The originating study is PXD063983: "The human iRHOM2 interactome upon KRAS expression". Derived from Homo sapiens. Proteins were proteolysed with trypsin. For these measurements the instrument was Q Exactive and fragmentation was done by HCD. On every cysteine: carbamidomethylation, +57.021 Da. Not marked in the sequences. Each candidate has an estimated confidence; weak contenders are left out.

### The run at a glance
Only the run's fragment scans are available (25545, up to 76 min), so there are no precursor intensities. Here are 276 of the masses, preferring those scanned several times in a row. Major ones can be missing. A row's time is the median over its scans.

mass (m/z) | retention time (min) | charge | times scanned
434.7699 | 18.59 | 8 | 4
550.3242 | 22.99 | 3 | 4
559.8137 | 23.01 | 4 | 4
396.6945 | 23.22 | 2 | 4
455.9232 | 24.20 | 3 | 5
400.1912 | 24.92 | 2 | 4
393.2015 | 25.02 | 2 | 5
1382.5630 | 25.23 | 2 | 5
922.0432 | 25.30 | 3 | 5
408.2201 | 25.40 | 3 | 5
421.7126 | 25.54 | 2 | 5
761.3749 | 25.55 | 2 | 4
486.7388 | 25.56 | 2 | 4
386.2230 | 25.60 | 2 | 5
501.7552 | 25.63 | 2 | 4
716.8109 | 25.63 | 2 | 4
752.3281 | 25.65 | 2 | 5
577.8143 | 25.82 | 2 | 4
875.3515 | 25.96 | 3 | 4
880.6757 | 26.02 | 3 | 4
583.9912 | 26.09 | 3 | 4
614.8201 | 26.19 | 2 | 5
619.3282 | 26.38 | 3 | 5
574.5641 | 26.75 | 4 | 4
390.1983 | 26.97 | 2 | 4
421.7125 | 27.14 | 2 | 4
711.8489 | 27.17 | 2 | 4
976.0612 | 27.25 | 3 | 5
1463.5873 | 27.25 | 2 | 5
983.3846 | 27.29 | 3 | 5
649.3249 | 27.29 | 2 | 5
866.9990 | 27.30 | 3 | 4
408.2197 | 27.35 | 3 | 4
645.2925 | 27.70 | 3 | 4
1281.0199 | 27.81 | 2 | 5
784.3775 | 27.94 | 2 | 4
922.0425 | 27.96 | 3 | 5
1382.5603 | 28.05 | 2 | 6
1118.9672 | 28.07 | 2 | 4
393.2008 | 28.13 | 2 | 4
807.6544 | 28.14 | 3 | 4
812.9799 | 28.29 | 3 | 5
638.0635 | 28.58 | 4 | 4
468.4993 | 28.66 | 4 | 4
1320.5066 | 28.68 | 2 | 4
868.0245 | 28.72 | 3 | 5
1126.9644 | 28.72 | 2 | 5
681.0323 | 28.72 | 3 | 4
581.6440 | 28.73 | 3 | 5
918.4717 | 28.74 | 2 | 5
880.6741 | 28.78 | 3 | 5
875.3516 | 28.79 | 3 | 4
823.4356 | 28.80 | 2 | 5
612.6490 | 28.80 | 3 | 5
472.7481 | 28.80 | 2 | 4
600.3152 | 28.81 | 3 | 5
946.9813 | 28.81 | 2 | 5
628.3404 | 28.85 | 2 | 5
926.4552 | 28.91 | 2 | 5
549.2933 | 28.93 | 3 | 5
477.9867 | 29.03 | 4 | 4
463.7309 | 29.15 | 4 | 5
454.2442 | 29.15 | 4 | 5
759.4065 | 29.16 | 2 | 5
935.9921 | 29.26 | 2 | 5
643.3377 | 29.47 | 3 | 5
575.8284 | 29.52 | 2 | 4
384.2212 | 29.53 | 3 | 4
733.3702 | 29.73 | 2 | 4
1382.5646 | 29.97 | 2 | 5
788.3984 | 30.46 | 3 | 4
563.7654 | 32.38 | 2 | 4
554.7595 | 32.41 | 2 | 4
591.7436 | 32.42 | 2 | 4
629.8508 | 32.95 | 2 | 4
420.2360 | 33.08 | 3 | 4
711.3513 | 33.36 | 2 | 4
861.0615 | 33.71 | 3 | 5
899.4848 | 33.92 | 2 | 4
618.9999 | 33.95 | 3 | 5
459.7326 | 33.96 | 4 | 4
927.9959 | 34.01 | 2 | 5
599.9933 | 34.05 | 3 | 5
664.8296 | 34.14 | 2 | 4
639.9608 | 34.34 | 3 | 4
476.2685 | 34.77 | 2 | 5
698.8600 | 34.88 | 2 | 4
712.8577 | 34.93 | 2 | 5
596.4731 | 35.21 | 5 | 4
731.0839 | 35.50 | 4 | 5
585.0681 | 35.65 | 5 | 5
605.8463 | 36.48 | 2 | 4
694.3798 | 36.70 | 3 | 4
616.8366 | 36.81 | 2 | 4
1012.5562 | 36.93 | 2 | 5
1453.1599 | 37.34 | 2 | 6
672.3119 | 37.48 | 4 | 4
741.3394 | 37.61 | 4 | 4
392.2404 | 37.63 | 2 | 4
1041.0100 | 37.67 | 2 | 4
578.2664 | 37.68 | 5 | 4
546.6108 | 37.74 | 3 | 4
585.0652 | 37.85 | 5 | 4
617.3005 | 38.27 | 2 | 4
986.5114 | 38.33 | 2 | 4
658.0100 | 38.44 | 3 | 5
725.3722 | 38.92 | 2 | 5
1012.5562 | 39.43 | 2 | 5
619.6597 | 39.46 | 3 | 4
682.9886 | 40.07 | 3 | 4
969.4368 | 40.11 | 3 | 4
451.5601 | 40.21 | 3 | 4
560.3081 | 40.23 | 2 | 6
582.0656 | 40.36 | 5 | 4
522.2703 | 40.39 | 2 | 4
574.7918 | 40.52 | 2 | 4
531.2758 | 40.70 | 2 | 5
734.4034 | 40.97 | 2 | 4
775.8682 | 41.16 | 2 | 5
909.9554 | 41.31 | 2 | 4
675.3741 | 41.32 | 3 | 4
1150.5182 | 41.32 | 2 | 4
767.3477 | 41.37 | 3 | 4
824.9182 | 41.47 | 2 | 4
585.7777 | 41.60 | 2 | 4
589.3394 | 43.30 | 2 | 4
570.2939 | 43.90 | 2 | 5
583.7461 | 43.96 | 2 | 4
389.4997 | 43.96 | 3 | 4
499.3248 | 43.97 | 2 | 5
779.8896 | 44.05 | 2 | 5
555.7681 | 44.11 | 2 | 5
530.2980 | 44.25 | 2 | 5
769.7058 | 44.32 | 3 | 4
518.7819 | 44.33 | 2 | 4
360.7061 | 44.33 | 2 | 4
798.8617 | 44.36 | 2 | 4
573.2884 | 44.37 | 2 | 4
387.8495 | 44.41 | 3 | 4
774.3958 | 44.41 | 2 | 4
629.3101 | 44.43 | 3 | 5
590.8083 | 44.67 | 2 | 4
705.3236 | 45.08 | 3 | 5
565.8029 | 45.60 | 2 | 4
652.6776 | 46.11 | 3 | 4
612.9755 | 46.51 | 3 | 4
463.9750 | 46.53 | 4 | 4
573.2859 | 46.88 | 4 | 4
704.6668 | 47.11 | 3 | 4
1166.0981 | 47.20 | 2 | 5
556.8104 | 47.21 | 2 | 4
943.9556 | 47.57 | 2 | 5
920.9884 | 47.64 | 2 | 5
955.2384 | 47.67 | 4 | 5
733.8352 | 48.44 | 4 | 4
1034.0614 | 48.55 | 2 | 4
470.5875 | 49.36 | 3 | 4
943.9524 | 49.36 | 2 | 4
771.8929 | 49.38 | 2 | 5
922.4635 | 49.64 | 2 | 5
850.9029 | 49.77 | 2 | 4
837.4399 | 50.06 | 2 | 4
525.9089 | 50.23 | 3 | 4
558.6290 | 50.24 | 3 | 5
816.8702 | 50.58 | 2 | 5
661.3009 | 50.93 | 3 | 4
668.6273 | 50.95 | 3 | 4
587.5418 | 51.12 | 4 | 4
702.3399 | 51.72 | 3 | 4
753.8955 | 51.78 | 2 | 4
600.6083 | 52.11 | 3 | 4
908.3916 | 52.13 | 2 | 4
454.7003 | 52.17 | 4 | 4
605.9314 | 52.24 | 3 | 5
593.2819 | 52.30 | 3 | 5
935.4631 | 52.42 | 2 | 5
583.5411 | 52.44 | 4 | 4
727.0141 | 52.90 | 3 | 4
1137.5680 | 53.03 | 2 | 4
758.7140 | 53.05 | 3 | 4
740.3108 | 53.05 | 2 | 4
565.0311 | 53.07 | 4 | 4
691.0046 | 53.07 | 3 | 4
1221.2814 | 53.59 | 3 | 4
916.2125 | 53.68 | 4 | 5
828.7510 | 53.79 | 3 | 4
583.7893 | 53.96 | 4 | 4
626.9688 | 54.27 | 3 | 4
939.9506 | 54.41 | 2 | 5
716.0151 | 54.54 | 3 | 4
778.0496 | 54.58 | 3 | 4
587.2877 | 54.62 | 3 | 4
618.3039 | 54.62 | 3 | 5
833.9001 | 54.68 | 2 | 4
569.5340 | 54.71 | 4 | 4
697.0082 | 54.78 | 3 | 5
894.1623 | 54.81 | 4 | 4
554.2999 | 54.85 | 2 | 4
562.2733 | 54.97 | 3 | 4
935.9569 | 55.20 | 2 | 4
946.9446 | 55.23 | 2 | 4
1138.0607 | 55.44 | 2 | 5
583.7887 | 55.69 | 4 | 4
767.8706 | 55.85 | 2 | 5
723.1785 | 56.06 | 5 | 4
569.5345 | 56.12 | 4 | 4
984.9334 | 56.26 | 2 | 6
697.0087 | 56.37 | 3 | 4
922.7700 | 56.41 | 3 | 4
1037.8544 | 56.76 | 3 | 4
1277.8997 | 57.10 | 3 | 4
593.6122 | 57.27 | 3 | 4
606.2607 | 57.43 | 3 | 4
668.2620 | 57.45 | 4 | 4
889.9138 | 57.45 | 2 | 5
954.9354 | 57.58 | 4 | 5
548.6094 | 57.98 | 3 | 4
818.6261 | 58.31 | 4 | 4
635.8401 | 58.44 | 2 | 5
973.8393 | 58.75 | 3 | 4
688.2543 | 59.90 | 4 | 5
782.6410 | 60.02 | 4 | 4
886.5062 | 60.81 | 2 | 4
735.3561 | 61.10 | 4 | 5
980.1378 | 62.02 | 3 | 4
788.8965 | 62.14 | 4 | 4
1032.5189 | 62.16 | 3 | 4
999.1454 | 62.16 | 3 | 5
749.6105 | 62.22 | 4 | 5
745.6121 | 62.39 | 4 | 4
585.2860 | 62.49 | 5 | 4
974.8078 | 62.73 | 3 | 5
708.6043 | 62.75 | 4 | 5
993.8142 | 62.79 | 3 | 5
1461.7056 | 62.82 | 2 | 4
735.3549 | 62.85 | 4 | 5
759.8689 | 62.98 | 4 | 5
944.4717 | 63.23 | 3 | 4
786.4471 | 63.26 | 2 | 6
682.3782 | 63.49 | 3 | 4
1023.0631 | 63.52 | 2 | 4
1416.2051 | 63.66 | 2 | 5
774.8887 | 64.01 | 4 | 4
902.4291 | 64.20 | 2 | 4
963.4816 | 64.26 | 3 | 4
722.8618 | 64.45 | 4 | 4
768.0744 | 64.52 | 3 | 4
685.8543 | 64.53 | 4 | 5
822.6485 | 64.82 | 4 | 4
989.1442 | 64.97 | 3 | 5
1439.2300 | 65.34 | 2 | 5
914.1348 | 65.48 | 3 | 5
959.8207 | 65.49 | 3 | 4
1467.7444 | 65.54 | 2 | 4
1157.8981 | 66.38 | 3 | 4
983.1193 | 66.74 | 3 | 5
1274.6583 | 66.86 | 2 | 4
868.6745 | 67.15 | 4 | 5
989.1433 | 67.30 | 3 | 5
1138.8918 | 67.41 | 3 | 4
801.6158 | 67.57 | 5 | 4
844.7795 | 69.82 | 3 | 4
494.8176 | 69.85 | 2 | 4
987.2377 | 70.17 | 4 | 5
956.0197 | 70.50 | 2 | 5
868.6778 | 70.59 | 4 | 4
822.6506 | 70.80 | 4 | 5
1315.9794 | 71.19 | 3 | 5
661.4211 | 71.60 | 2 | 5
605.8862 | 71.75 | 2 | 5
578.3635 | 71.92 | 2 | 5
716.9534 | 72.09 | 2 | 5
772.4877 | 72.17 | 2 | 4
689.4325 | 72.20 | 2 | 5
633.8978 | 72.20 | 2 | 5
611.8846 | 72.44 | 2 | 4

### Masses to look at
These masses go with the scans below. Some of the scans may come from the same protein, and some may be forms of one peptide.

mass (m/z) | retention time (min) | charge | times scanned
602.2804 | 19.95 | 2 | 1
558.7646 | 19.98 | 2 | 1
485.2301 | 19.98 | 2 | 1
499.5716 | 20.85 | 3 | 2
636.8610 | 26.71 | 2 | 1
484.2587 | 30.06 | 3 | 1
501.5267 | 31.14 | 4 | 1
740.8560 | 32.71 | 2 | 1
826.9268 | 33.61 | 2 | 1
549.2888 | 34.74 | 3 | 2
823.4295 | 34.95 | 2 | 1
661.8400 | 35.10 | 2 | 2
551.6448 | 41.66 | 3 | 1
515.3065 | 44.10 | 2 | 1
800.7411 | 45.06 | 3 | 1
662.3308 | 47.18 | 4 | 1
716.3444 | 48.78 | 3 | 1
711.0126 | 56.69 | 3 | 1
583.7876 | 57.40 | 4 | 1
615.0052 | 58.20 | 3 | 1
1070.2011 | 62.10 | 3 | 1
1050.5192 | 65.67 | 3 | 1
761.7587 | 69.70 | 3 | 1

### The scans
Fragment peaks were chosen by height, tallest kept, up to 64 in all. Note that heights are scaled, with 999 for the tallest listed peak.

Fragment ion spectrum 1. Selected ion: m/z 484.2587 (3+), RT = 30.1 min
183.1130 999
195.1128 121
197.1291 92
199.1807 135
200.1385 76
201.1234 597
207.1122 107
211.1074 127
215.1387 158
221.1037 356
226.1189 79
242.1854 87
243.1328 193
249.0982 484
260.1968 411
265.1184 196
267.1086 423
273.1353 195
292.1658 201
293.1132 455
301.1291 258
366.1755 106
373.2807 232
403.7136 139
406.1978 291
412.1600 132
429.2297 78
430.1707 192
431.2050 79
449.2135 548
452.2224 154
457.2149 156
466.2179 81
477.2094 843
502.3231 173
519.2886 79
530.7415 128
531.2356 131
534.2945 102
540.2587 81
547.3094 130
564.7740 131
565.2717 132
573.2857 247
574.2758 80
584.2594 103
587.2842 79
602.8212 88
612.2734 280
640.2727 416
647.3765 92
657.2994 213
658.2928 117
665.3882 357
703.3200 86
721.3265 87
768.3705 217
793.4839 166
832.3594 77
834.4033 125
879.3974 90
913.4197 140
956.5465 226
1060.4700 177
Annotation:
ion	m/z
y2	260.20
y3	373.28
y4	502.32
y5	665.39
y6	793.48
y7	956.55
y8(2+)	547.31
b5	658.29
y2-H2O	242.19
y5-H2O	647.38
y9-H2O(2+)	602.82
b2-H2O	211.11
b4-H2O	477.21
b5-H2O	640.27
b6-H2O	768.37
b7-H2O(2+)	466.22
b8-H2O	1060.47
b8-H2O(2+)	530.74
b8-NH3(2+)	531.24
b9-H2O(2+)	587.28
a2	201.12
internal VEH	366.18
internal YEL	406.20
internal EHY-H2O	412.16
internal EHY	430.17
internal KYEL	534.29
Suggested sequence: EVEHYKYELLK, very strong, 99%
Protein: Schlafen family member 11 (SLFN11, Q7Z7L1)

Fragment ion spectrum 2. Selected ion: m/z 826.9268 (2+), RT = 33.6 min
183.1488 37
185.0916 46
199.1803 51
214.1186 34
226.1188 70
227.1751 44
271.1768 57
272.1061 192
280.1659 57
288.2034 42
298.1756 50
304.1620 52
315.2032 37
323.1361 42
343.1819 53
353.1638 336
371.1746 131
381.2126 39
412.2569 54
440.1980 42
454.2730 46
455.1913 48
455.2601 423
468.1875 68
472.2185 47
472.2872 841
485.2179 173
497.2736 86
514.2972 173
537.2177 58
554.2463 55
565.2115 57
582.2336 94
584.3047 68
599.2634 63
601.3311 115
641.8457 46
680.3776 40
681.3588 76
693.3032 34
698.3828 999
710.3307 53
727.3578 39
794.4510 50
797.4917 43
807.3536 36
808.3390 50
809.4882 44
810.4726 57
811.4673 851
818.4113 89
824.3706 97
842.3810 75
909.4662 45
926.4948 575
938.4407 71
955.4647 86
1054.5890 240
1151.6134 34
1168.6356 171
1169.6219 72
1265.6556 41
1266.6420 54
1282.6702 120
Annotation: nothing assigned
Suggested sequence: no reliable match

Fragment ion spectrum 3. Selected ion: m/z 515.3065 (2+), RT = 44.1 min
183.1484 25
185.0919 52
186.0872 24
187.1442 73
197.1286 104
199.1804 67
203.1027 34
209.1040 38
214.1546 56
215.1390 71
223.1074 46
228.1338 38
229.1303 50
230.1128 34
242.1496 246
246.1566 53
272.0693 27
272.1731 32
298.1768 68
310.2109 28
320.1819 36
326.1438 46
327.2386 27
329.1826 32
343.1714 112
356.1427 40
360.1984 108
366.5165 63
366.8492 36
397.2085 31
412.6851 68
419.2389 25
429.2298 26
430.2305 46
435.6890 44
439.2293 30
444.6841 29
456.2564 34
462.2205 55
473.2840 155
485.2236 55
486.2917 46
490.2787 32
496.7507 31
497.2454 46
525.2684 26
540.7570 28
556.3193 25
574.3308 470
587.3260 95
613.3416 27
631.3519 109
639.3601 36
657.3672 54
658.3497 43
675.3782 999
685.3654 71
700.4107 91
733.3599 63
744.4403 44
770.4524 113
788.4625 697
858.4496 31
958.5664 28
Annotation:
ion	m/z
y2	246.16
y3	360.20
y4	473.28
y5	574.33
y6	675.38
y7	788.46
y9	958.57
b3	242.15
y2-NH3	229.13
y3-NH3	343.17
y4-NH3	456.26
y5-H2O	556.32
y6-H2O	657.37
y6-NH3	658.35
y7-H2O	770.45
a3	214.15
internal TT-H2O	185.09
internal NA	186.09
internal LT-CO	187.14
internal LT-H2O	197.13
internal TT	203.10
internal LT	215.14
internal LN	228.13
internal TLN	329.18
internal TTLN	430.23
Suggested sequence: AGILTTLNAR, very strong, 99%
Protein: DNA replication licensing factor MCM7 (MCM7, P33993)

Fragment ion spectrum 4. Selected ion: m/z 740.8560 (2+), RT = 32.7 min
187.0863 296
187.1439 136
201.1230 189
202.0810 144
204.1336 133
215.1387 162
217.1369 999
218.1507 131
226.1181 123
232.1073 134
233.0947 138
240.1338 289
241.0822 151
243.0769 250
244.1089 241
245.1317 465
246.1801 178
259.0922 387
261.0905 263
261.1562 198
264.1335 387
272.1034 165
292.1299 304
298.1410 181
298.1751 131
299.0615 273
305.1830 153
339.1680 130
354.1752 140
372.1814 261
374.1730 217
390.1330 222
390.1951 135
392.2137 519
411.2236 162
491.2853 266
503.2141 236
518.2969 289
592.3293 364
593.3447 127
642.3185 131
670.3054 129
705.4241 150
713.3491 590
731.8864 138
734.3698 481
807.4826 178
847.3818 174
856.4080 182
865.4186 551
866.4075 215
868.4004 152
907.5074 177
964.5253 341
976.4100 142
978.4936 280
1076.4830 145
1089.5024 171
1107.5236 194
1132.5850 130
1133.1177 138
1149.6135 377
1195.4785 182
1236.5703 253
Annotation:
ion	m/z
y2	261.16
y3	390.20
y4	518.30
y6	734.37
y7	865.42
y8	978.49
y9	1107.52
y10	1236.57
b2	245.13
b3	374.17
b4	503.21
y3-H2O	372.18
y7-H2O	847.38
a2	217.14
internal MEE	390.13
Suggested sequence: LMEEIMSEKENK, very strong, 99%
Protein: Probable ATP-dependent RNA helicase DDX5 (DDX5, P17844)

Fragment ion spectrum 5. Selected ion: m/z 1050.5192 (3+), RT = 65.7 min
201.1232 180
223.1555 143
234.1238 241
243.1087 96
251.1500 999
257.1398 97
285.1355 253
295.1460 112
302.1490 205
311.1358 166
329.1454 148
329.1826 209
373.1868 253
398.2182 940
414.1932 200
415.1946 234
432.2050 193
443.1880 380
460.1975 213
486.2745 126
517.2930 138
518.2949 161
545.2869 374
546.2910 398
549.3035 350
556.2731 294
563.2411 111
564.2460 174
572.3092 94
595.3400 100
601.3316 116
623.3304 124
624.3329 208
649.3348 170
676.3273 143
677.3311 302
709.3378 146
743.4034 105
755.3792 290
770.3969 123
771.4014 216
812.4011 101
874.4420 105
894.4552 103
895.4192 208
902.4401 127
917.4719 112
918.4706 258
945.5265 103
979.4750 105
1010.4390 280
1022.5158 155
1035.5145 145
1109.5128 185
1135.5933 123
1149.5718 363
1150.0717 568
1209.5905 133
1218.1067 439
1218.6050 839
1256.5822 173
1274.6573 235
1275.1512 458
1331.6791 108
Annotation: nothing assigned
Suggested sequence: unidentified

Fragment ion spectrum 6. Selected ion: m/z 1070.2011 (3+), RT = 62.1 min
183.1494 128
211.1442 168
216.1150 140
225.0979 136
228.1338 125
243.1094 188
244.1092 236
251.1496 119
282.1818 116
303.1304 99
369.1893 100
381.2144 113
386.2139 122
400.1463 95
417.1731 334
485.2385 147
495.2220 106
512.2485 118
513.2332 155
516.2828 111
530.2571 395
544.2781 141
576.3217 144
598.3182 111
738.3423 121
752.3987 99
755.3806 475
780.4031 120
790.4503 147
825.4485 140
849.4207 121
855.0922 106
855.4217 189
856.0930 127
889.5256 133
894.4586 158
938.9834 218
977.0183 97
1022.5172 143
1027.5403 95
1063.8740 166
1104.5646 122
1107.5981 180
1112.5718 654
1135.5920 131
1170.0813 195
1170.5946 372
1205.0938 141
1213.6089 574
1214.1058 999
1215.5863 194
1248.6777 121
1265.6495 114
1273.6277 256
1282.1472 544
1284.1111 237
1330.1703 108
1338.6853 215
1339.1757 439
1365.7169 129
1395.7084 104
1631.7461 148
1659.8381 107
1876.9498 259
Annotation: nothing assigned
Suggested sequence: no reliable match

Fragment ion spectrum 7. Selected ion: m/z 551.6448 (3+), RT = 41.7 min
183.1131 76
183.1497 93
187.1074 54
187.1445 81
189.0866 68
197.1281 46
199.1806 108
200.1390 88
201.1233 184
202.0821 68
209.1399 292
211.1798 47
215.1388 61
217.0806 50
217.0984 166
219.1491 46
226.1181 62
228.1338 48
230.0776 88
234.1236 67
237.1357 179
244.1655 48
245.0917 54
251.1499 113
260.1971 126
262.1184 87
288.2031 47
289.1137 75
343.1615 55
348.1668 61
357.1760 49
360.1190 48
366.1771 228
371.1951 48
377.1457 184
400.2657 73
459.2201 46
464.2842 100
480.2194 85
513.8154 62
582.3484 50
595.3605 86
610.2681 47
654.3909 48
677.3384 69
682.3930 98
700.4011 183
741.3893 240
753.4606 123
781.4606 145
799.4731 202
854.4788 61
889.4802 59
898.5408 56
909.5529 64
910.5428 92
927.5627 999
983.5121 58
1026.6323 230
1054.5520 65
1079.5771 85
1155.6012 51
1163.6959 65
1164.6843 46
Annotation:
ion	m/z
y8	927.56
y8(2+)	464.28
y9	1026.63
y9(2+)	513.82
y10	1163.70
y10(2+)	582.35
b2	262.12
b3	377.15
y8-H2O	909.55
y8-NH3	910.54
b2-NH3	245.09
b3-NH3	360.12
b5-NH3	610.27
a2	234.12
internal NDI	343.16
internal DIH	366.18
internal NDIH	480.22
internal PVRLE	595.36
internal PVRLES	682.39
Suggested sequence: FNDIHVPVRLESVK, strong, 90%
Protein: Sister chromatid cohesion protein PDS5 homolog A (PDS5A, Q29RF7)

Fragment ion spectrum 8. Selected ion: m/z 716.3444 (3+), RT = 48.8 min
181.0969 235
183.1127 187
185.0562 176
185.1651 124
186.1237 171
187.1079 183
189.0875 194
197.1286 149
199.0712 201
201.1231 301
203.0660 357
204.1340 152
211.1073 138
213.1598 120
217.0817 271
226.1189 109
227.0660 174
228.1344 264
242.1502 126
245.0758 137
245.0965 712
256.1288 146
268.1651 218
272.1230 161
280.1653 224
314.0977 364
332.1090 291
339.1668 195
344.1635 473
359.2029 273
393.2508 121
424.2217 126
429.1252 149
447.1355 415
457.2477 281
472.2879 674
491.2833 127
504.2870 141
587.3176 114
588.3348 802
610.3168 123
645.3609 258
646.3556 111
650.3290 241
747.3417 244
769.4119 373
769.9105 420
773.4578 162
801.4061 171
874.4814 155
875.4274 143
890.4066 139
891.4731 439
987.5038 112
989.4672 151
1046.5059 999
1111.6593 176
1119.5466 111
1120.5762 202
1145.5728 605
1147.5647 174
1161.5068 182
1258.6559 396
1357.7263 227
Annotation:
ion	m/z
y3	359.20
y4	472.29
y5	587.32
y6	747.34
y9	1046.51
y10	1145.57
y11	1258.66
y12	1357.73
y14(2+)	801.41
b2	203.07
b3	332.11
b4	447.14
y4-NH3(2+)	228.13
y14-CH4SO(2+)	769.41
b2-H2O	185.06
b3-H2O	314.10
b4-H2O	429.13
internal VPM(ox)	344.16
internal PM(ox)VL	457.25
y14-CH4SO(2+) M+1	769.91
Suggested sequence: DSEDVPM(ox)VLVGNKCDLPSR, very strong, 99%
Protein: GTPase KRas (KRAS, P01116)

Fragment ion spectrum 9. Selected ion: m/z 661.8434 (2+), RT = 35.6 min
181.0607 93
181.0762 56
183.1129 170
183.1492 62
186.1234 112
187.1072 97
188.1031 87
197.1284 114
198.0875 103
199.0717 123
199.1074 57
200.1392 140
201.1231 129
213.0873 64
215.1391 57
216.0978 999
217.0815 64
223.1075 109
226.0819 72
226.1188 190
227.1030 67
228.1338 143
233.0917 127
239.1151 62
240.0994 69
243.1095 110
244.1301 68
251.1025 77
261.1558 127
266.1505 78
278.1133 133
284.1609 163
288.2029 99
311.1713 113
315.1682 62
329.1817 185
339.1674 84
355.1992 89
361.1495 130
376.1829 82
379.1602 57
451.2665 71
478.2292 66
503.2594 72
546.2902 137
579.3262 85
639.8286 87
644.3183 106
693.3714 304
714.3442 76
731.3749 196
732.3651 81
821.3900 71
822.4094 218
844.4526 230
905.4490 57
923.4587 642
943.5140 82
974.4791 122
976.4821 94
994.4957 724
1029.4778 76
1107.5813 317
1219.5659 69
Annotation:
ion	m/z
y2	288.20
y3	451.27
y4	579.33
y5	693.37
y6	822.41
y7	923.46
y8	994.50
y9	1107.58
b2	216.10
b3	329.18
y7-H2O	905.45
y8-H2O	976.48
b2-H2O	198.09
b2-NH3	199.07
b3-H2O	311.17
a2	188.10
internal NL-CO	200.14
internal NL	228.13
internal NQ	243.11
Suggested sequence: TNLATENQYLR, very strong, 99%
Protein: Cell cycle progression protein 1 (CCPG1, Q9ULG6)

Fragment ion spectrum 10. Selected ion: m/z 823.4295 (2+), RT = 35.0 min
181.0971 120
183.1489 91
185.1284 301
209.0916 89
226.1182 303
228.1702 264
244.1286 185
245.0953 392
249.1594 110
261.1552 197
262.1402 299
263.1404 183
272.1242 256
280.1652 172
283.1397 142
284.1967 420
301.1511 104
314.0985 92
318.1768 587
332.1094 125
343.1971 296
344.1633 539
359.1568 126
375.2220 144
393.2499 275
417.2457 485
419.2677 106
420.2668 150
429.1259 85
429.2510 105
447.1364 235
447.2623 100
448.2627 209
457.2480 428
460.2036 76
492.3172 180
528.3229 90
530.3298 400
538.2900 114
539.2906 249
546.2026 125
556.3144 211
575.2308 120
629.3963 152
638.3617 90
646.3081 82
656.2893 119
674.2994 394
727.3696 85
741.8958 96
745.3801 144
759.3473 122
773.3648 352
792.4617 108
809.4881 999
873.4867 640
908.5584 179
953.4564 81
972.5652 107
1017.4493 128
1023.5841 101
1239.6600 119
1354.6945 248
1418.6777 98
Annotation:
ion	m/z
y2	261.16
y3	318.18
y4	417.25
y5	530.33
y6	629.40
y8	873.49
y13	1418.68
b2	228.17
b3	343.20
b6	674.30
b7	773.36
b9	1017.45
y2-NH3	244.13
y3-NH3	301.15
y8-CH4SO	809.49
y9-CH4SO	908.56
y10-CH4SO	1023.58
y12-CH4SO	1239.66
b6-H2O	656.29
b9-CH4SO	953.46
a6	646.31
internal DSE-H2O	314.10
internal DSE	332.11
internal VPM(ox)	344.16
internal DSED	447.14
internal PM(ox)VL	457.25
internal KDSE	460.20
internal PM(ox)VLV	556.31
Suggested sequence: VKDSEDVPM(ox)VLVGNK, very strong, 99%
Protein: GTPase KRas (KRAS, P01116)

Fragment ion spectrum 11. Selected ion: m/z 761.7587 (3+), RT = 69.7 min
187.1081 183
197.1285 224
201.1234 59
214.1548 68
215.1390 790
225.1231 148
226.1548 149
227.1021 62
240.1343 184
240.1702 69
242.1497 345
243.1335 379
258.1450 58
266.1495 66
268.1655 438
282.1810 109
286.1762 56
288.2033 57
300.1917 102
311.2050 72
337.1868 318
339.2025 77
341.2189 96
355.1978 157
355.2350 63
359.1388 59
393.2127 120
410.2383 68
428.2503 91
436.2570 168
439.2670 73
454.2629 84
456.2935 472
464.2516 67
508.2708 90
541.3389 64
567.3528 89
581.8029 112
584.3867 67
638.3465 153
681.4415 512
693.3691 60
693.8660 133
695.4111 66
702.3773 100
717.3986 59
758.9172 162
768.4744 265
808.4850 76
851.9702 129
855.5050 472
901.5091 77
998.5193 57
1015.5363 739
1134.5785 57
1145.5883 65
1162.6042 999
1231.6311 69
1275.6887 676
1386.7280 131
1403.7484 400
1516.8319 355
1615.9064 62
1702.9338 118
Annotation:
ion	m/z
y2	288.20
y4	456.29
y5	584.39
y6	681.44
y7	768.47
y8	855.51
y9	1015.54
y9(2+)	508.27
y10	1162.60
y10(2+)	581.80
y11	1275.69
y11(2+)	638.35
y12	1403.75
y12(2+)	702.38
y13	1516.83
y13(2+)	758.92
y14	1615.91
y15	1702.93
y15(2+)	851.97
y16(2+)	901.51
b2	243.13
y4-NH3	439.27
y10-NH3	1145.59
y12-NH3	1386.73
y12-H2O(2+)	693.37
y12-NH3(2+)	693.87
b2-H2O	225.12
b4-H2O	393.21
b5-H2O	464.25
a2	215.14
a3	286.18
internal VS	187.11
internal LQ-CO	214.15
internal PK	226.15
internal APA	240.13
internal LQ	242.15
internal AVS	258.15
internal PAV	268.17
internal LAP	282.18
internal SVL	300.19
internal APAV	339.20
internal VLQ	341.22
internal PAVS	355.20
internal LQL	355.24
internal SPKP	410.24
internal SVLQ	428.25
internal PAVSV	454.26
internal PAVSVL	567.35
Suggested sequence: ELAPAVSVLQLFCSSPKPALR, very strong, 99%
Protein: Coatomer subunit gamma-2 (COPG2, Q9UBF2)

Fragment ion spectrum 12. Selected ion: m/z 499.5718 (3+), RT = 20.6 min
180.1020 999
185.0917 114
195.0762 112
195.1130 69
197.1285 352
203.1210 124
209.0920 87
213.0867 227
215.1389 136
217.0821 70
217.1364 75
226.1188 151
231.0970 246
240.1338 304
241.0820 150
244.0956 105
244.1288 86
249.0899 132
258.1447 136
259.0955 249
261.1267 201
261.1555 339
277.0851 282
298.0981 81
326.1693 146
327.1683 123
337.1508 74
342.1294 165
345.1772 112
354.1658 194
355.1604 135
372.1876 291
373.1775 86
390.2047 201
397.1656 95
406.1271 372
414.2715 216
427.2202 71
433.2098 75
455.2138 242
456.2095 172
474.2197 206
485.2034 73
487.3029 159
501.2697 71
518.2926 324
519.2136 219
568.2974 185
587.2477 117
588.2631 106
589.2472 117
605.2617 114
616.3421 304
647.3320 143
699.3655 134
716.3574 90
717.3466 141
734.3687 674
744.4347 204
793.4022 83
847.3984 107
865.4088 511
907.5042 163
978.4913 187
Compared with scan 4, the neutral mass is about 16.00 Da heavier. Shared peaks include scan 4's y2, y4, y6, y7 and y8. Moved by the same mass: that scan's b2 to 261.13, b4 to 519.21.
Annotation:
ion	m/z
y2	261.16
y4	518.29
y5	647.33
y6	734.37
y7	865.41
y7(2+)	433.21
y8	978.49
b2	261.13
b4	519.21
y2-NH3	244.13
y3-H2O	372.19
y4-NH3	501.27
y6-H2O	716.36
y6-NH3	717.35
y7-H2O	847.40
b2-CH4SO	197.13
b3-CH4SO	326.17
b4-CH4SO	455.21
b5-CH4SO	568.30
internal SEK-H2O	327.17
internal SEK	345.18
internal M(ox)EE	406.13
internal SEKE	474.22
Suggested sequence: LM(ox)EEIMSEKENK, very strong, 99%
Protein: Probable ATP-dependent RNA helicase DDX5 (DDX5, P17844)

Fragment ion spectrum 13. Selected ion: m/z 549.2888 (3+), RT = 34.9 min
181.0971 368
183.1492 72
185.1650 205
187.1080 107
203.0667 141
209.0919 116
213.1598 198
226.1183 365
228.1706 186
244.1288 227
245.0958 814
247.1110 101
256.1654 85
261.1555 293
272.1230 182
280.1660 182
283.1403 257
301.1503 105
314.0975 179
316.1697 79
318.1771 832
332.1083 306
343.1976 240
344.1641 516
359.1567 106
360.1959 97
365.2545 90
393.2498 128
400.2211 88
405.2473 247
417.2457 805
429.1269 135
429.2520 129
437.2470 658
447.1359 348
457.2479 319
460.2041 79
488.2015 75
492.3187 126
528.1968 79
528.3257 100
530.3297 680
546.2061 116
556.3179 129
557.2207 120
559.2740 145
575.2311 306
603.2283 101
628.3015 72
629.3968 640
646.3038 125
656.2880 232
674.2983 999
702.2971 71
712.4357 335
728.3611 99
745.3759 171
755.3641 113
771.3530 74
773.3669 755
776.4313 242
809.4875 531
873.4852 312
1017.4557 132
The same neutral mass as scan 10, in a different charge state and at about the same time. The peaks in common include that scan's b7, b9, y2, y3, y4, y5, y6 and y8.
Annotation:
ion	m/z
y2	261.16
y3	318.18
y4	417.25
y5	530.33
y6	629.40
y7	776.43
y8	873.49
y8(2+)	437.25
b2	228.17
b3	343.20
b5	559.27
b6	674.30
b7	773.37
b9	1017.46
y2-NH3	244.13
y3-NH3	301.15
y4-NH3	400.22
y7-CH4SO	712.44
y8-CH4SO	809.49
y8-CH4SO(2+)	405.25
b6-H2O	656.29
b7-H2O	755.36
a6	646.30
a7	745.38
internal VL-CO	185.17
internal DS	203.07
internal VL	213.16
internal PM(ox)	245.10
internal M(ox)V	247.11
internal DSE-H2O	314.10
internal DSE	332.11
internal VPM(ox)	344.16
internal M(ox)VL	360.20
internal DSED	447.14
internal PM(ox)VL	457.25
internal KDSE	460.20
internal PM(ox)VLV	556.32
Suggested sequence: VKDSEDVPM(ox)VLVGNK, very strong, 99%
Protein: GTPase KRas (KRAS, P01116)

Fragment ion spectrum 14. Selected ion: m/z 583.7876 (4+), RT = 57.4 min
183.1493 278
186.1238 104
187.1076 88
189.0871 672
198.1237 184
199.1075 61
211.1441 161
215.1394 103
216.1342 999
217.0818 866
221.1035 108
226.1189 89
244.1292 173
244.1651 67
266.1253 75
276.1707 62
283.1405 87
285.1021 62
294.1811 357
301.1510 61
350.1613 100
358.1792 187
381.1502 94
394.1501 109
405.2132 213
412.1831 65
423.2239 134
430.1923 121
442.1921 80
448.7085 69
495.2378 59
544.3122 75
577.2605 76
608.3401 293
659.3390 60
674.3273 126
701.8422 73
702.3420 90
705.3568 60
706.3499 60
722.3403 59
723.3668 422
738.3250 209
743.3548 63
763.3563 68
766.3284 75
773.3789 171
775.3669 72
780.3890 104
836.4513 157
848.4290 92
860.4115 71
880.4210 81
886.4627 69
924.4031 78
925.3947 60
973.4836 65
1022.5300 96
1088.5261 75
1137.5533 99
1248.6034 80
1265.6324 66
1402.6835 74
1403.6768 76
Annotation: nothing assigned
Suggested sequence: none found

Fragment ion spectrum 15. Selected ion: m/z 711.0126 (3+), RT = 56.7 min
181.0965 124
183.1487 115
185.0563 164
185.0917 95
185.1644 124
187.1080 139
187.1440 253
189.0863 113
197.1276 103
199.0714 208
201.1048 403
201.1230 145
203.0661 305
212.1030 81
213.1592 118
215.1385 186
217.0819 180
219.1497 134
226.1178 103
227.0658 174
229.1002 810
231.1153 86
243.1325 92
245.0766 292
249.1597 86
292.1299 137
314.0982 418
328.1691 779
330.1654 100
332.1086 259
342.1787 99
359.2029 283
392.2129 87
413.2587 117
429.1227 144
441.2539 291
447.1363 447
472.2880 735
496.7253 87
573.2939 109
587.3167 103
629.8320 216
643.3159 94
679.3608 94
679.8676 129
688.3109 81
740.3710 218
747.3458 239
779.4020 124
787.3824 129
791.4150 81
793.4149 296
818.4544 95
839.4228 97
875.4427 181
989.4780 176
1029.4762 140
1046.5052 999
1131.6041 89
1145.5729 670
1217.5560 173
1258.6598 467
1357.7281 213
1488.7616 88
Against scan 8, the neutral mass is about 16.00 Da lighter. The peaks in common include scan 8's y3, y4, y5, y6, y9, y10, y11 and y12. Moved by the same mass, divided by the ion's charge: scan 8's y14(2+) to 793.41.
Annotation:
ion	m/z
y3	359.20
y4	472.29
y5	587.32
y6	747.35
y7	875.44
y8	989.48
y9	1046.51
y10	1145.57
y10(2+)	573.29
y11	1258.66
y11(2+)	629.83
y12	1357.73
y12(2+)	679.36
y13	1488.76
y14(2+)	793.41
b2	203.07
b3	332.11
b4	447.14
y3-NH3	342.18
y9-NH3	1029.48
b2-H2O	185.06
b3-H2O	314.10
b4-H2O	429.12
internal PS	185.09
internal VL-CO	185.16
internal SE-CO	189.09
internal VP	197.13
internal SE-H2O	199.07
internal PM-CO	201.10
internal VL	213.16
internal SE	217.08
internal ED-H2O	227.07
internal PM	229.10
internal MV	231.12
internal ED	245.08
internal VPM	328.17
internal PMVL	441.25
y12(2+) M+1	679.87
Suggested sequence: DSEDVPMVLVGNKCDLPSR, very strong, 99%
Protein: GTPase KRas (KRAS, P01116)

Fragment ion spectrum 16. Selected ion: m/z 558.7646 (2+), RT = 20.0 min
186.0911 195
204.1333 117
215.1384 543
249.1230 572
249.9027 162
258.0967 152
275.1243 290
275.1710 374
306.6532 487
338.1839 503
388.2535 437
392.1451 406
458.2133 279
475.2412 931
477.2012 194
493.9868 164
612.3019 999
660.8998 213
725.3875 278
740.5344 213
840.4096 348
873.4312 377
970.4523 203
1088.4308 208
Annotation:
ion	m/z
y2	338.18
y3	475.24
y4	612.30
y4(2+)	306.65
y5	725.39
y6	840.41
b3	392.15
y3-NH3	458.21
a2	249.12
internal HH	275.12
Suggested sequence: FEDIHHYR, very strong, 99%
Protein: GTPase KRas (KRAS, P01116)

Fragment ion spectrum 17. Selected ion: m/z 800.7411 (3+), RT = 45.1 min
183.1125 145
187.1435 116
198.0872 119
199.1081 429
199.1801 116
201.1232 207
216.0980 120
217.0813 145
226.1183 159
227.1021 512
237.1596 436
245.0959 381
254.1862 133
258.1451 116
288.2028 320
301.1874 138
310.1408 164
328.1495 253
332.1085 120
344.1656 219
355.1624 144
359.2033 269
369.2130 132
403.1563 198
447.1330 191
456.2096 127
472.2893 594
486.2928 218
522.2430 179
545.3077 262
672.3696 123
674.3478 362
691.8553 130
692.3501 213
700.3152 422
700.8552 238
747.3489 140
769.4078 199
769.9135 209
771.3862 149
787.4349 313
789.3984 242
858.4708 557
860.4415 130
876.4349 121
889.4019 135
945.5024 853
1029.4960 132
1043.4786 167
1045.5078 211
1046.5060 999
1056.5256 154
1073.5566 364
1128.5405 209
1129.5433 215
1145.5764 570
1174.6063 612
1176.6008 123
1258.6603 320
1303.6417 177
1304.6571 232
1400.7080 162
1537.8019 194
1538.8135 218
Compared with scan 8, this peptide measures about 253.19 Da heavier. Recurring here: that scan's y3, y4, y6, y9, y10 and y11. Shifted by that mass: that scan's b4 to 700.32 (b6 here).
Annotation:
ion	m/z
y3	359.20
y4	472.29
y6	747.35
y9	1046.51
y10	1145.58
y11	1258.66
b2	254.19
b3	369.21
b6	700.32
b9	1043.48
b9(2+)	522.24
y9-NH3	1029.50
y10-NH3	1128.54
y20-NH3(2+)	1129.54
b2-NH3	237.16
internal DSE	332.11
internal VPM(ox)	344.17
Suggested sequence: (+26)-VKDSEDVPM(ox)VLVGNKCDLPSR, strong, 85%
Protein: GTPase KRas (KRAS, P01116)

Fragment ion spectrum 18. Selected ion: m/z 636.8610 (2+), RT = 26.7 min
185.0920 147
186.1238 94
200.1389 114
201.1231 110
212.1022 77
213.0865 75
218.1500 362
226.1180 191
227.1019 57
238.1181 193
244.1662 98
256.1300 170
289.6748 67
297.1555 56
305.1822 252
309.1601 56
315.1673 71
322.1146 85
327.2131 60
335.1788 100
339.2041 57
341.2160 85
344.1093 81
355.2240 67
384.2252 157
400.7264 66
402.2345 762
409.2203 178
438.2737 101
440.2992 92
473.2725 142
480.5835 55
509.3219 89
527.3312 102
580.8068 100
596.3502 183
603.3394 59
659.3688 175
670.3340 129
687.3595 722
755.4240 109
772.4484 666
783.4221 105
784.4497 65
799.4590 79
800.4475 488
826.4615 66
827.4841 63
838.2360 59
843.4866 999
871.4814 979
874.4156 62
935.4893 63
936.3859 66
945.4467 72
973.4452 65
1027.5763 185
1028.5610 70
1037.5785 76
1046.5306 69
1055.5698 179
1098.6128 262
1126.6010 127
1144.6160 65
Annotation:
ion	m/z
y2	218.15
y3	305.18
y4	402.23
y5	473.27
b3	327.21
b4	440.30
b5	527.33
b6	687.36
b7	800.45
b7(2+)	400.73
b8	871.48
b10	1055.57
b11	1126.60
y2-H2O	200.14
y2-NH3	201.12
y4-H2O	384.23
b5-H2O	509.32
b6-NH3	670.33
b6-H2O(2+)	335.18
b7-NH3	783.42
a6	659.37
a7	772.45
a8	843.49
a10	1027.58
a11	1098.61
internal PS	185.09
internal APS-H2O	238.12
internal APS	256.13
Suggested sequence: RAVLSCIAPSAK, very strong, 99%
Protein: Condensin complex subunit 3 (NCAPG, Q9BPX3)

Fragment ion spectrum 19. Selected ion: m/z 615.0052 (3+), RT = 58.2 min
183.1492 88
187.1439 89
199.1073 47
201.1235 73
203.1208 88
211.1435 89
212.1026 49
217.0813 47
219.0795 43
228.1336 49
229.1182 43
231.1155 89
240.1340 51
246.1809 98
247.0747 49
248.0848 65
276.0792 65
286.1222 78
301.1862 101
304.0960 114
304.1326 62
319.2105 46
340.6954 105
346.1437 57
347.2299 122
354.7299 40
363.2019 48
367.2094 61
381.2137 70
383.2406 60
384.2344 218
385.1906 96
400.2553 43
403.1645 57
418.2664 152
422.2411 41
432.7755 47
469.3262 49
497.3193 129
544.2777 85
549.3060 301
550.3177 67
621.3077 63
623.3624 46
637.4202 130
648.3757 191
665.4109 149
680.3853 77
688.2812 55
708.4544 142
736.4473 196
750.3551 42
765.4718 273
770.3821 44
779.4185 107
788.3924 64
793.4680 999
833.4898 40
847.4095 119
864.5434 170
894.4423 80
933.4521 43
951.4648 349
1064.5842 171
Annotation:
ion	m/z
y2	246.18
y3	347.23
y4	418.27
y5	549.31
y6	648.38
y7	779.42
y8	894.44
y9	951.46
b2	228.13
b3	384.23
b4	497.32
b6	665.41
b7	736.45
b8	793.47
b11	1064.58
y4-H2O	400.26
y4-NH3(2+)	201.12
y9-H2O	933.45
b3-NH3	367.21
a4	469.33
a7	708.45
a8	765.47
internal LP-CO	183.15
internal MV-CO	203.12
internal LP	211.14
internal DM-CO	219.08
internal MV	231.12
internal PAA	240.13
internal DM	247.07
internal MAT-H2O	286.12
internal GDM	304.10
internal MAT	304.13
internal DMV	346.14
internal VGDM	403.16
Suggested sequence: LNRLPAAGVGDMVMATVK, very strong, 99%
Protein: Large ribosomal subunit protein uL14 (RPL23, P62829)

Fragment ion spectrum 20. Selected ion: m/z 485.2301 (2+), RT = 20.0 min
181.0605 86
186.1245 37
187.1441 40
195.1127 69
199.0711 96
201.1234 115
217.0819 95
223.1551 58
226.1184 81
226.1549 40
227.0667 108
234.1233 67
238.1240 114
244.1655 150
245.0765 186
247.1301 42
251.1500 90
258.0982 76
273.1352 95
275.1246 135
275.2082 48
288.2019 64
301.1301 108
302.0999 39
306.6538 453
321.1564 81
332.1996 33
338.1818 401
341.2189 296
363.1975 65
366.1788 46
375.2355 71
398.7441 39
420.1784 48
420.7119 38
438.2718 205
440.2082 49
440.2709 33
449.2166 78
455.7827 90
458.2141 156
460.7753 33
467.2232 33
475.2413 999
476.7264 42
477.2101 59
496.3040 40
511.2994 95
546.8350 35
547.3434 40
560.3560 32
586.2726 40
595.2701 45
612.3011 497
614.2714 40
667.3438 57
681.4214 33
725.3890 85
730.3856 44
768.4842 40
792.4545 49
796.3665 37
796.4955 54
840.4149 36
Compared with scan 16, this peptide measures about 147.07 Da lighter. The peaks in common include scan 16's y2, y3, y4, y4(2+), y5 and y6. Shifted by that mass: that scan's b3 to 245.08 (b2 here).
Annotation:
ion	m/z
y2	338.18
y3	475.24
y4	612.30
y4(2+)	306.65
y5	725.39
y5(2+)	363.20
y6	840.41
y6(2+)	420.71
b2	245.08
y2-NH3	321.16
y3-NH3	458.21
y4-NH3	595.27
b2-H2O	227.07
b4-H2O	477.21
b5-H2O	614.27
a2	217.08
parent-NH3(2+)	476.73
internal IH-CO	223.16
internal HH-CO	247.13
internal IH	251.15
internal HY-CO	273.14
internal HH	275.12
internal HY	301.13
internal DIH	366.18
Suggested sequence: EDIHHYR, very strong, 98%
Protein: GTPase KRas (KRAS, P01116) (or a close relative)

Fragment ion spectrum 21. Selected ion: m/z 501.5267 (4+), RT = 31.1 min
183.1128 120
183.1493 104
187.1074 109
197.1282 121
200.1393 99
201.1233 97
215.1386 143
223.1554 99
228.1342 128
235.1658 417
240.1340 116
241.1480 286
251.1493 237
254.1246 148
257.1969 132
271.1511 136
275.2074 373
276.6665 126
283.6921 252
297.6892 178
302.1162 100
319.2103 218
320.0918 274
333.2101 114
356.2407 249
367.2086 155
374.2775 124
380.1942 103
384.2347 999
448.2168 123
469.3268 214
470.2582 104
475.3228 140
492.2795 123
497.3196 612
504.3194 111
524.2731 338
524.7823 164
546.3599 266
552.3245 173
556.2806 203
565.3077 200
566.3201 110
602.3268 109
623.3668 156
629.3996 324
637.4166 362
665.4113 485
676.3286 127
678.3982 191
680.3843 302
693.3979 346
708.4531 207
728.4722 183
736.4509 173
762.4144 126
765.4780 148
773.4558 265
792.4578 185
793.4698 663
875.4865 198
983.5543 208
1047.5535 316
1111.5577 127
Compared with scan 19, the neutral mass is about 160.08 Da heavier. Recurring here: that scan's b2, b3, b4, b6, b7 and b8. Moved by the same mass: scan 19's y9 to 1111.56 (y10 here).
Annotation:
ion	m/z
y2	275.21
y3	374.28
y4	475.32
y5	546.36
y6	693.40
y7	792.46
y8(2+)	470.26
y10	1111.56
y10(2+)	556.28
b2	228.13
b3	384.23
b4	497.32
b5(2+)	297.69
b6	665.41
b6(2+)	333.21
b7	736.45
b8	793.47
y2-H2O	257.20
y6-CH4SO	629.40
y7-CH4SO	728.47
b3-NH3	367.21
b11-NH3	1047.55
b11-NH3(2+)	524.27
a2	200.14
a3	356.24
a4	469.33
a6	637.42
a7	708.45
a8	765.48
internal TV-H2O	183.11
internal TV	201.12
internal PAA	240.13
internal NR	271.15
internal GDM(ox)	320.09
Suggested sequence: LNRLPAAGVGDM(ox)VM(ox)ATVKK, very strong, 99%
Protein: Large ribosomal subunit protein uL14 (RPL23, P62829)

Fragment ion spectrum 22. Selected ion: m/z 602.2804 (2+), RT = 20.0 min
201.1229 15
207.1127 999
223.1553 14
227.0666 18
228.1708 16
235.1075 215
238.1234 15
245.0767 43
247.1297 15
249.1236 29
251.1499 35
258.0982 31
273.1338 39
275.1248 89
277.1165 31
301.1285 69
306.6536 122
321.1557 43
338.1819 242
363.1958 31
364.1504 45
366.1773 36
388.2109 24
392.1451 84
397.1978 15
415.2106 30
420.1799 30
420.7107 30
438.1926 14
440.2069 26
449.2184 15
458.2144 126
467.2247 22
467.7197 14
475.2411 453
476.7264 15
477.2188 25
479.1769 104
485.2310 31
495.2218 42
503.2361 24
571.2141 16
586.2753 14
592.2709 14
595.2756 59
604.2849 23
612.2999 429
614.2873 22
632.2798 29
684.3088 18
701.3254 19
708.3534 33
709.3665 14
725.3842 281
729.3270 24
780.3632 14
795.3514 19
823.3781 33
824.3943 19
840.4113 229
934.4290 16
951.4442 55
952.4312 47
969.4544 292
Relative to scan 16, this peptide measures about 87.03 Da heavier. Shared peaks include scan 16's y2, y3, y4, y4(2+), y5 and y6. Shifted by that mass: scan 16's b3 to 479.18 (b4 here).
Annotation:
ion	m/z
y2	338.18
y3	475.24
y4	612.30
y4(2+)	306.65
y5	725.38
y5(2+)	363.20
y6	840.41
y6(2+)	420.71
y7	969.45
y7(2+)	485.23
b2	235.11
b3	364.15
b4	479.18
b6	729.33
y2-NH3	321.16
y3-NH3	458.21
y4-NH3	595.28
y5-NH3	708.35
y6-NH3	823.38
y7-H2O	951.44
y7-NH3	952.43
a2	207.11
a6	701.33
internal IH-CO	223.16
internal ED-H2O	227.07
internal ED	245.08
internal HH-CO	247.13
internal FE-CO	249.12
internal IH	251.15
internal HY-CO	273.13
internal HH	275.12
internal FE	277.12
internal HY	301.13
internal DIH	366.18
internal IHH	388.21
internal FED	392.15
internal EDIH	495.22
internal DIHH	503.24
Suggested sequence: SFEDIHHYR, very strong, 99%
Protein: GTPase KRas (KRAS, P01116)

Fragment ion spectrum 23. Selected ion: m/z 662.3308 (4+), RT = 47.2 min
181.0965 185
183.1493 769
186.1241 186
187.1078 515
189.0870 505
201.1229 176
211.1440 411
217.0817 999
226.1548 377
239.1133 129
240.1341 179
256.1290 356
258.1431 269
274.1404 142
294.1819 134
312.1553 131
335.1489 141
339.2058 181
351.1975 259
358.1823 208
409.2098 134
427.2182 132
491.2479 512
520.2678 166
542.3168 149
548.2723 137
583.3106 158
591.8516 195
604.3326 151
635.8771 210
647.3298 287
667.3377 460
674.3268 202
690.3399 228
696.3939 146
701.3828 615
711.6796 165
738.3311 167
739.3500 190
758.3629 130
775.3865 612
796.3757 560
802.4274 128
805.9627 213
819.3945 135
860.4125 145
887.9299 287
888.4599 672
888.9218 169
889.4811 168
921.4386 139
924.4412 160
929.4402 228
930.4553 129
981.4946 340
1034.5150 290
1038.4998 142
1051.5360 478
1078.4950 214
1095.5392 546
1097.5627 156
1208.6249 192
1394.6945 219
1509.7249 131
Annotation: nothing assigned
Suggested sequence: unidentified

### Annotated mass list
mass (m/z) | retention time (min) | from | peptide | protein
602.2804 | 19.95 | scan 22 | SFEDIHHYR | KRAS
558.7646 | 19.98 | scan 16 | FEDIHHYR | KRAS
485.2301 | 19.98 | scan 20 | EDIHHYR | KRAS (or a close relative)
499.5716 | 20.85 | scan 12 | LM(ox)EEIMSEKENK | DDX5
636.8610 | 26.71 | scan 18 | RAVLSCIAPSAK | NCAPG
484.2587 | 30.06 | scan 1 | EVEHYKYELLK | SLFN11
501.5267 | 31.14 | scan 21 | LNRLPAAGVGDM(ox)VM(ox)ATVKK | RPL23
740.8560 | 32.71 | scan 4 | LMEEIMSEKENK | DDX5
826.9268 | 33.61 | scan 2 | unknown | -
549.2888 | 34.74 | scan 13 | VKDSEDVPM(ox)VLVGNK | KRAS
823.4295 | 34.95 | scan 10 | VKDSEDVPM(ox)VLVGNK | KRAS
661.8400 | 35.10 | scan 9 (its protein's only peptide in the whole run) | TNLATENQYLR | CCPG1 (rests on one peptide)
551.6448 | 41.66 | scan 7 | FNDIHVPVRLESVK | PDS5A
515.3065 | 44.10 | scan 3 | AGILTTLNAR | MCM7
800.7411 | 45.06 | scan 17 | (+26)-VKDSEDVPM(ox)VLVGNKCDLPSR | KRAS
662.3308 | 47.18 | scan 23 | unknown | -
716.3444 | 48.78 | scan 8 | DSEDVPM(ox)VLVGNKCDLPSR | KRAS
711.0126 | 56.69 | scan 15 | DSEDVPMVLVGNKCDLPSR | KRAS
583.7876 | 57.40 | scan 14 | unknown | -
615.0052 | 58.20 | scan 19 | LNRLPAAGVGDMVMATVK | RPL23
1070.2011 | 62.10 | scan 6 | unknown | -
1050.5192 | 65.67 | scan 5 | unknown | -
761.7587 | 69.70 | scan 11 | ELAPAVSVLQLFCSSPKPALR | COPG2

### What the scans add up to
- Scans 8, 10, 13, 15, 16, 17, 20 and 22: 6 peptides of GTPase KRas (KRAS, P01116). These scans cover residues 89-97 and 103-123 of its 189 residues. 1 of the peptides could also come from a close relative.
- Scans 19 and 21: 2 peptides of Large ribosomal subunit protein uL14 (RPL23, P62829). These scans cover residues 49-67 of its 140 residues.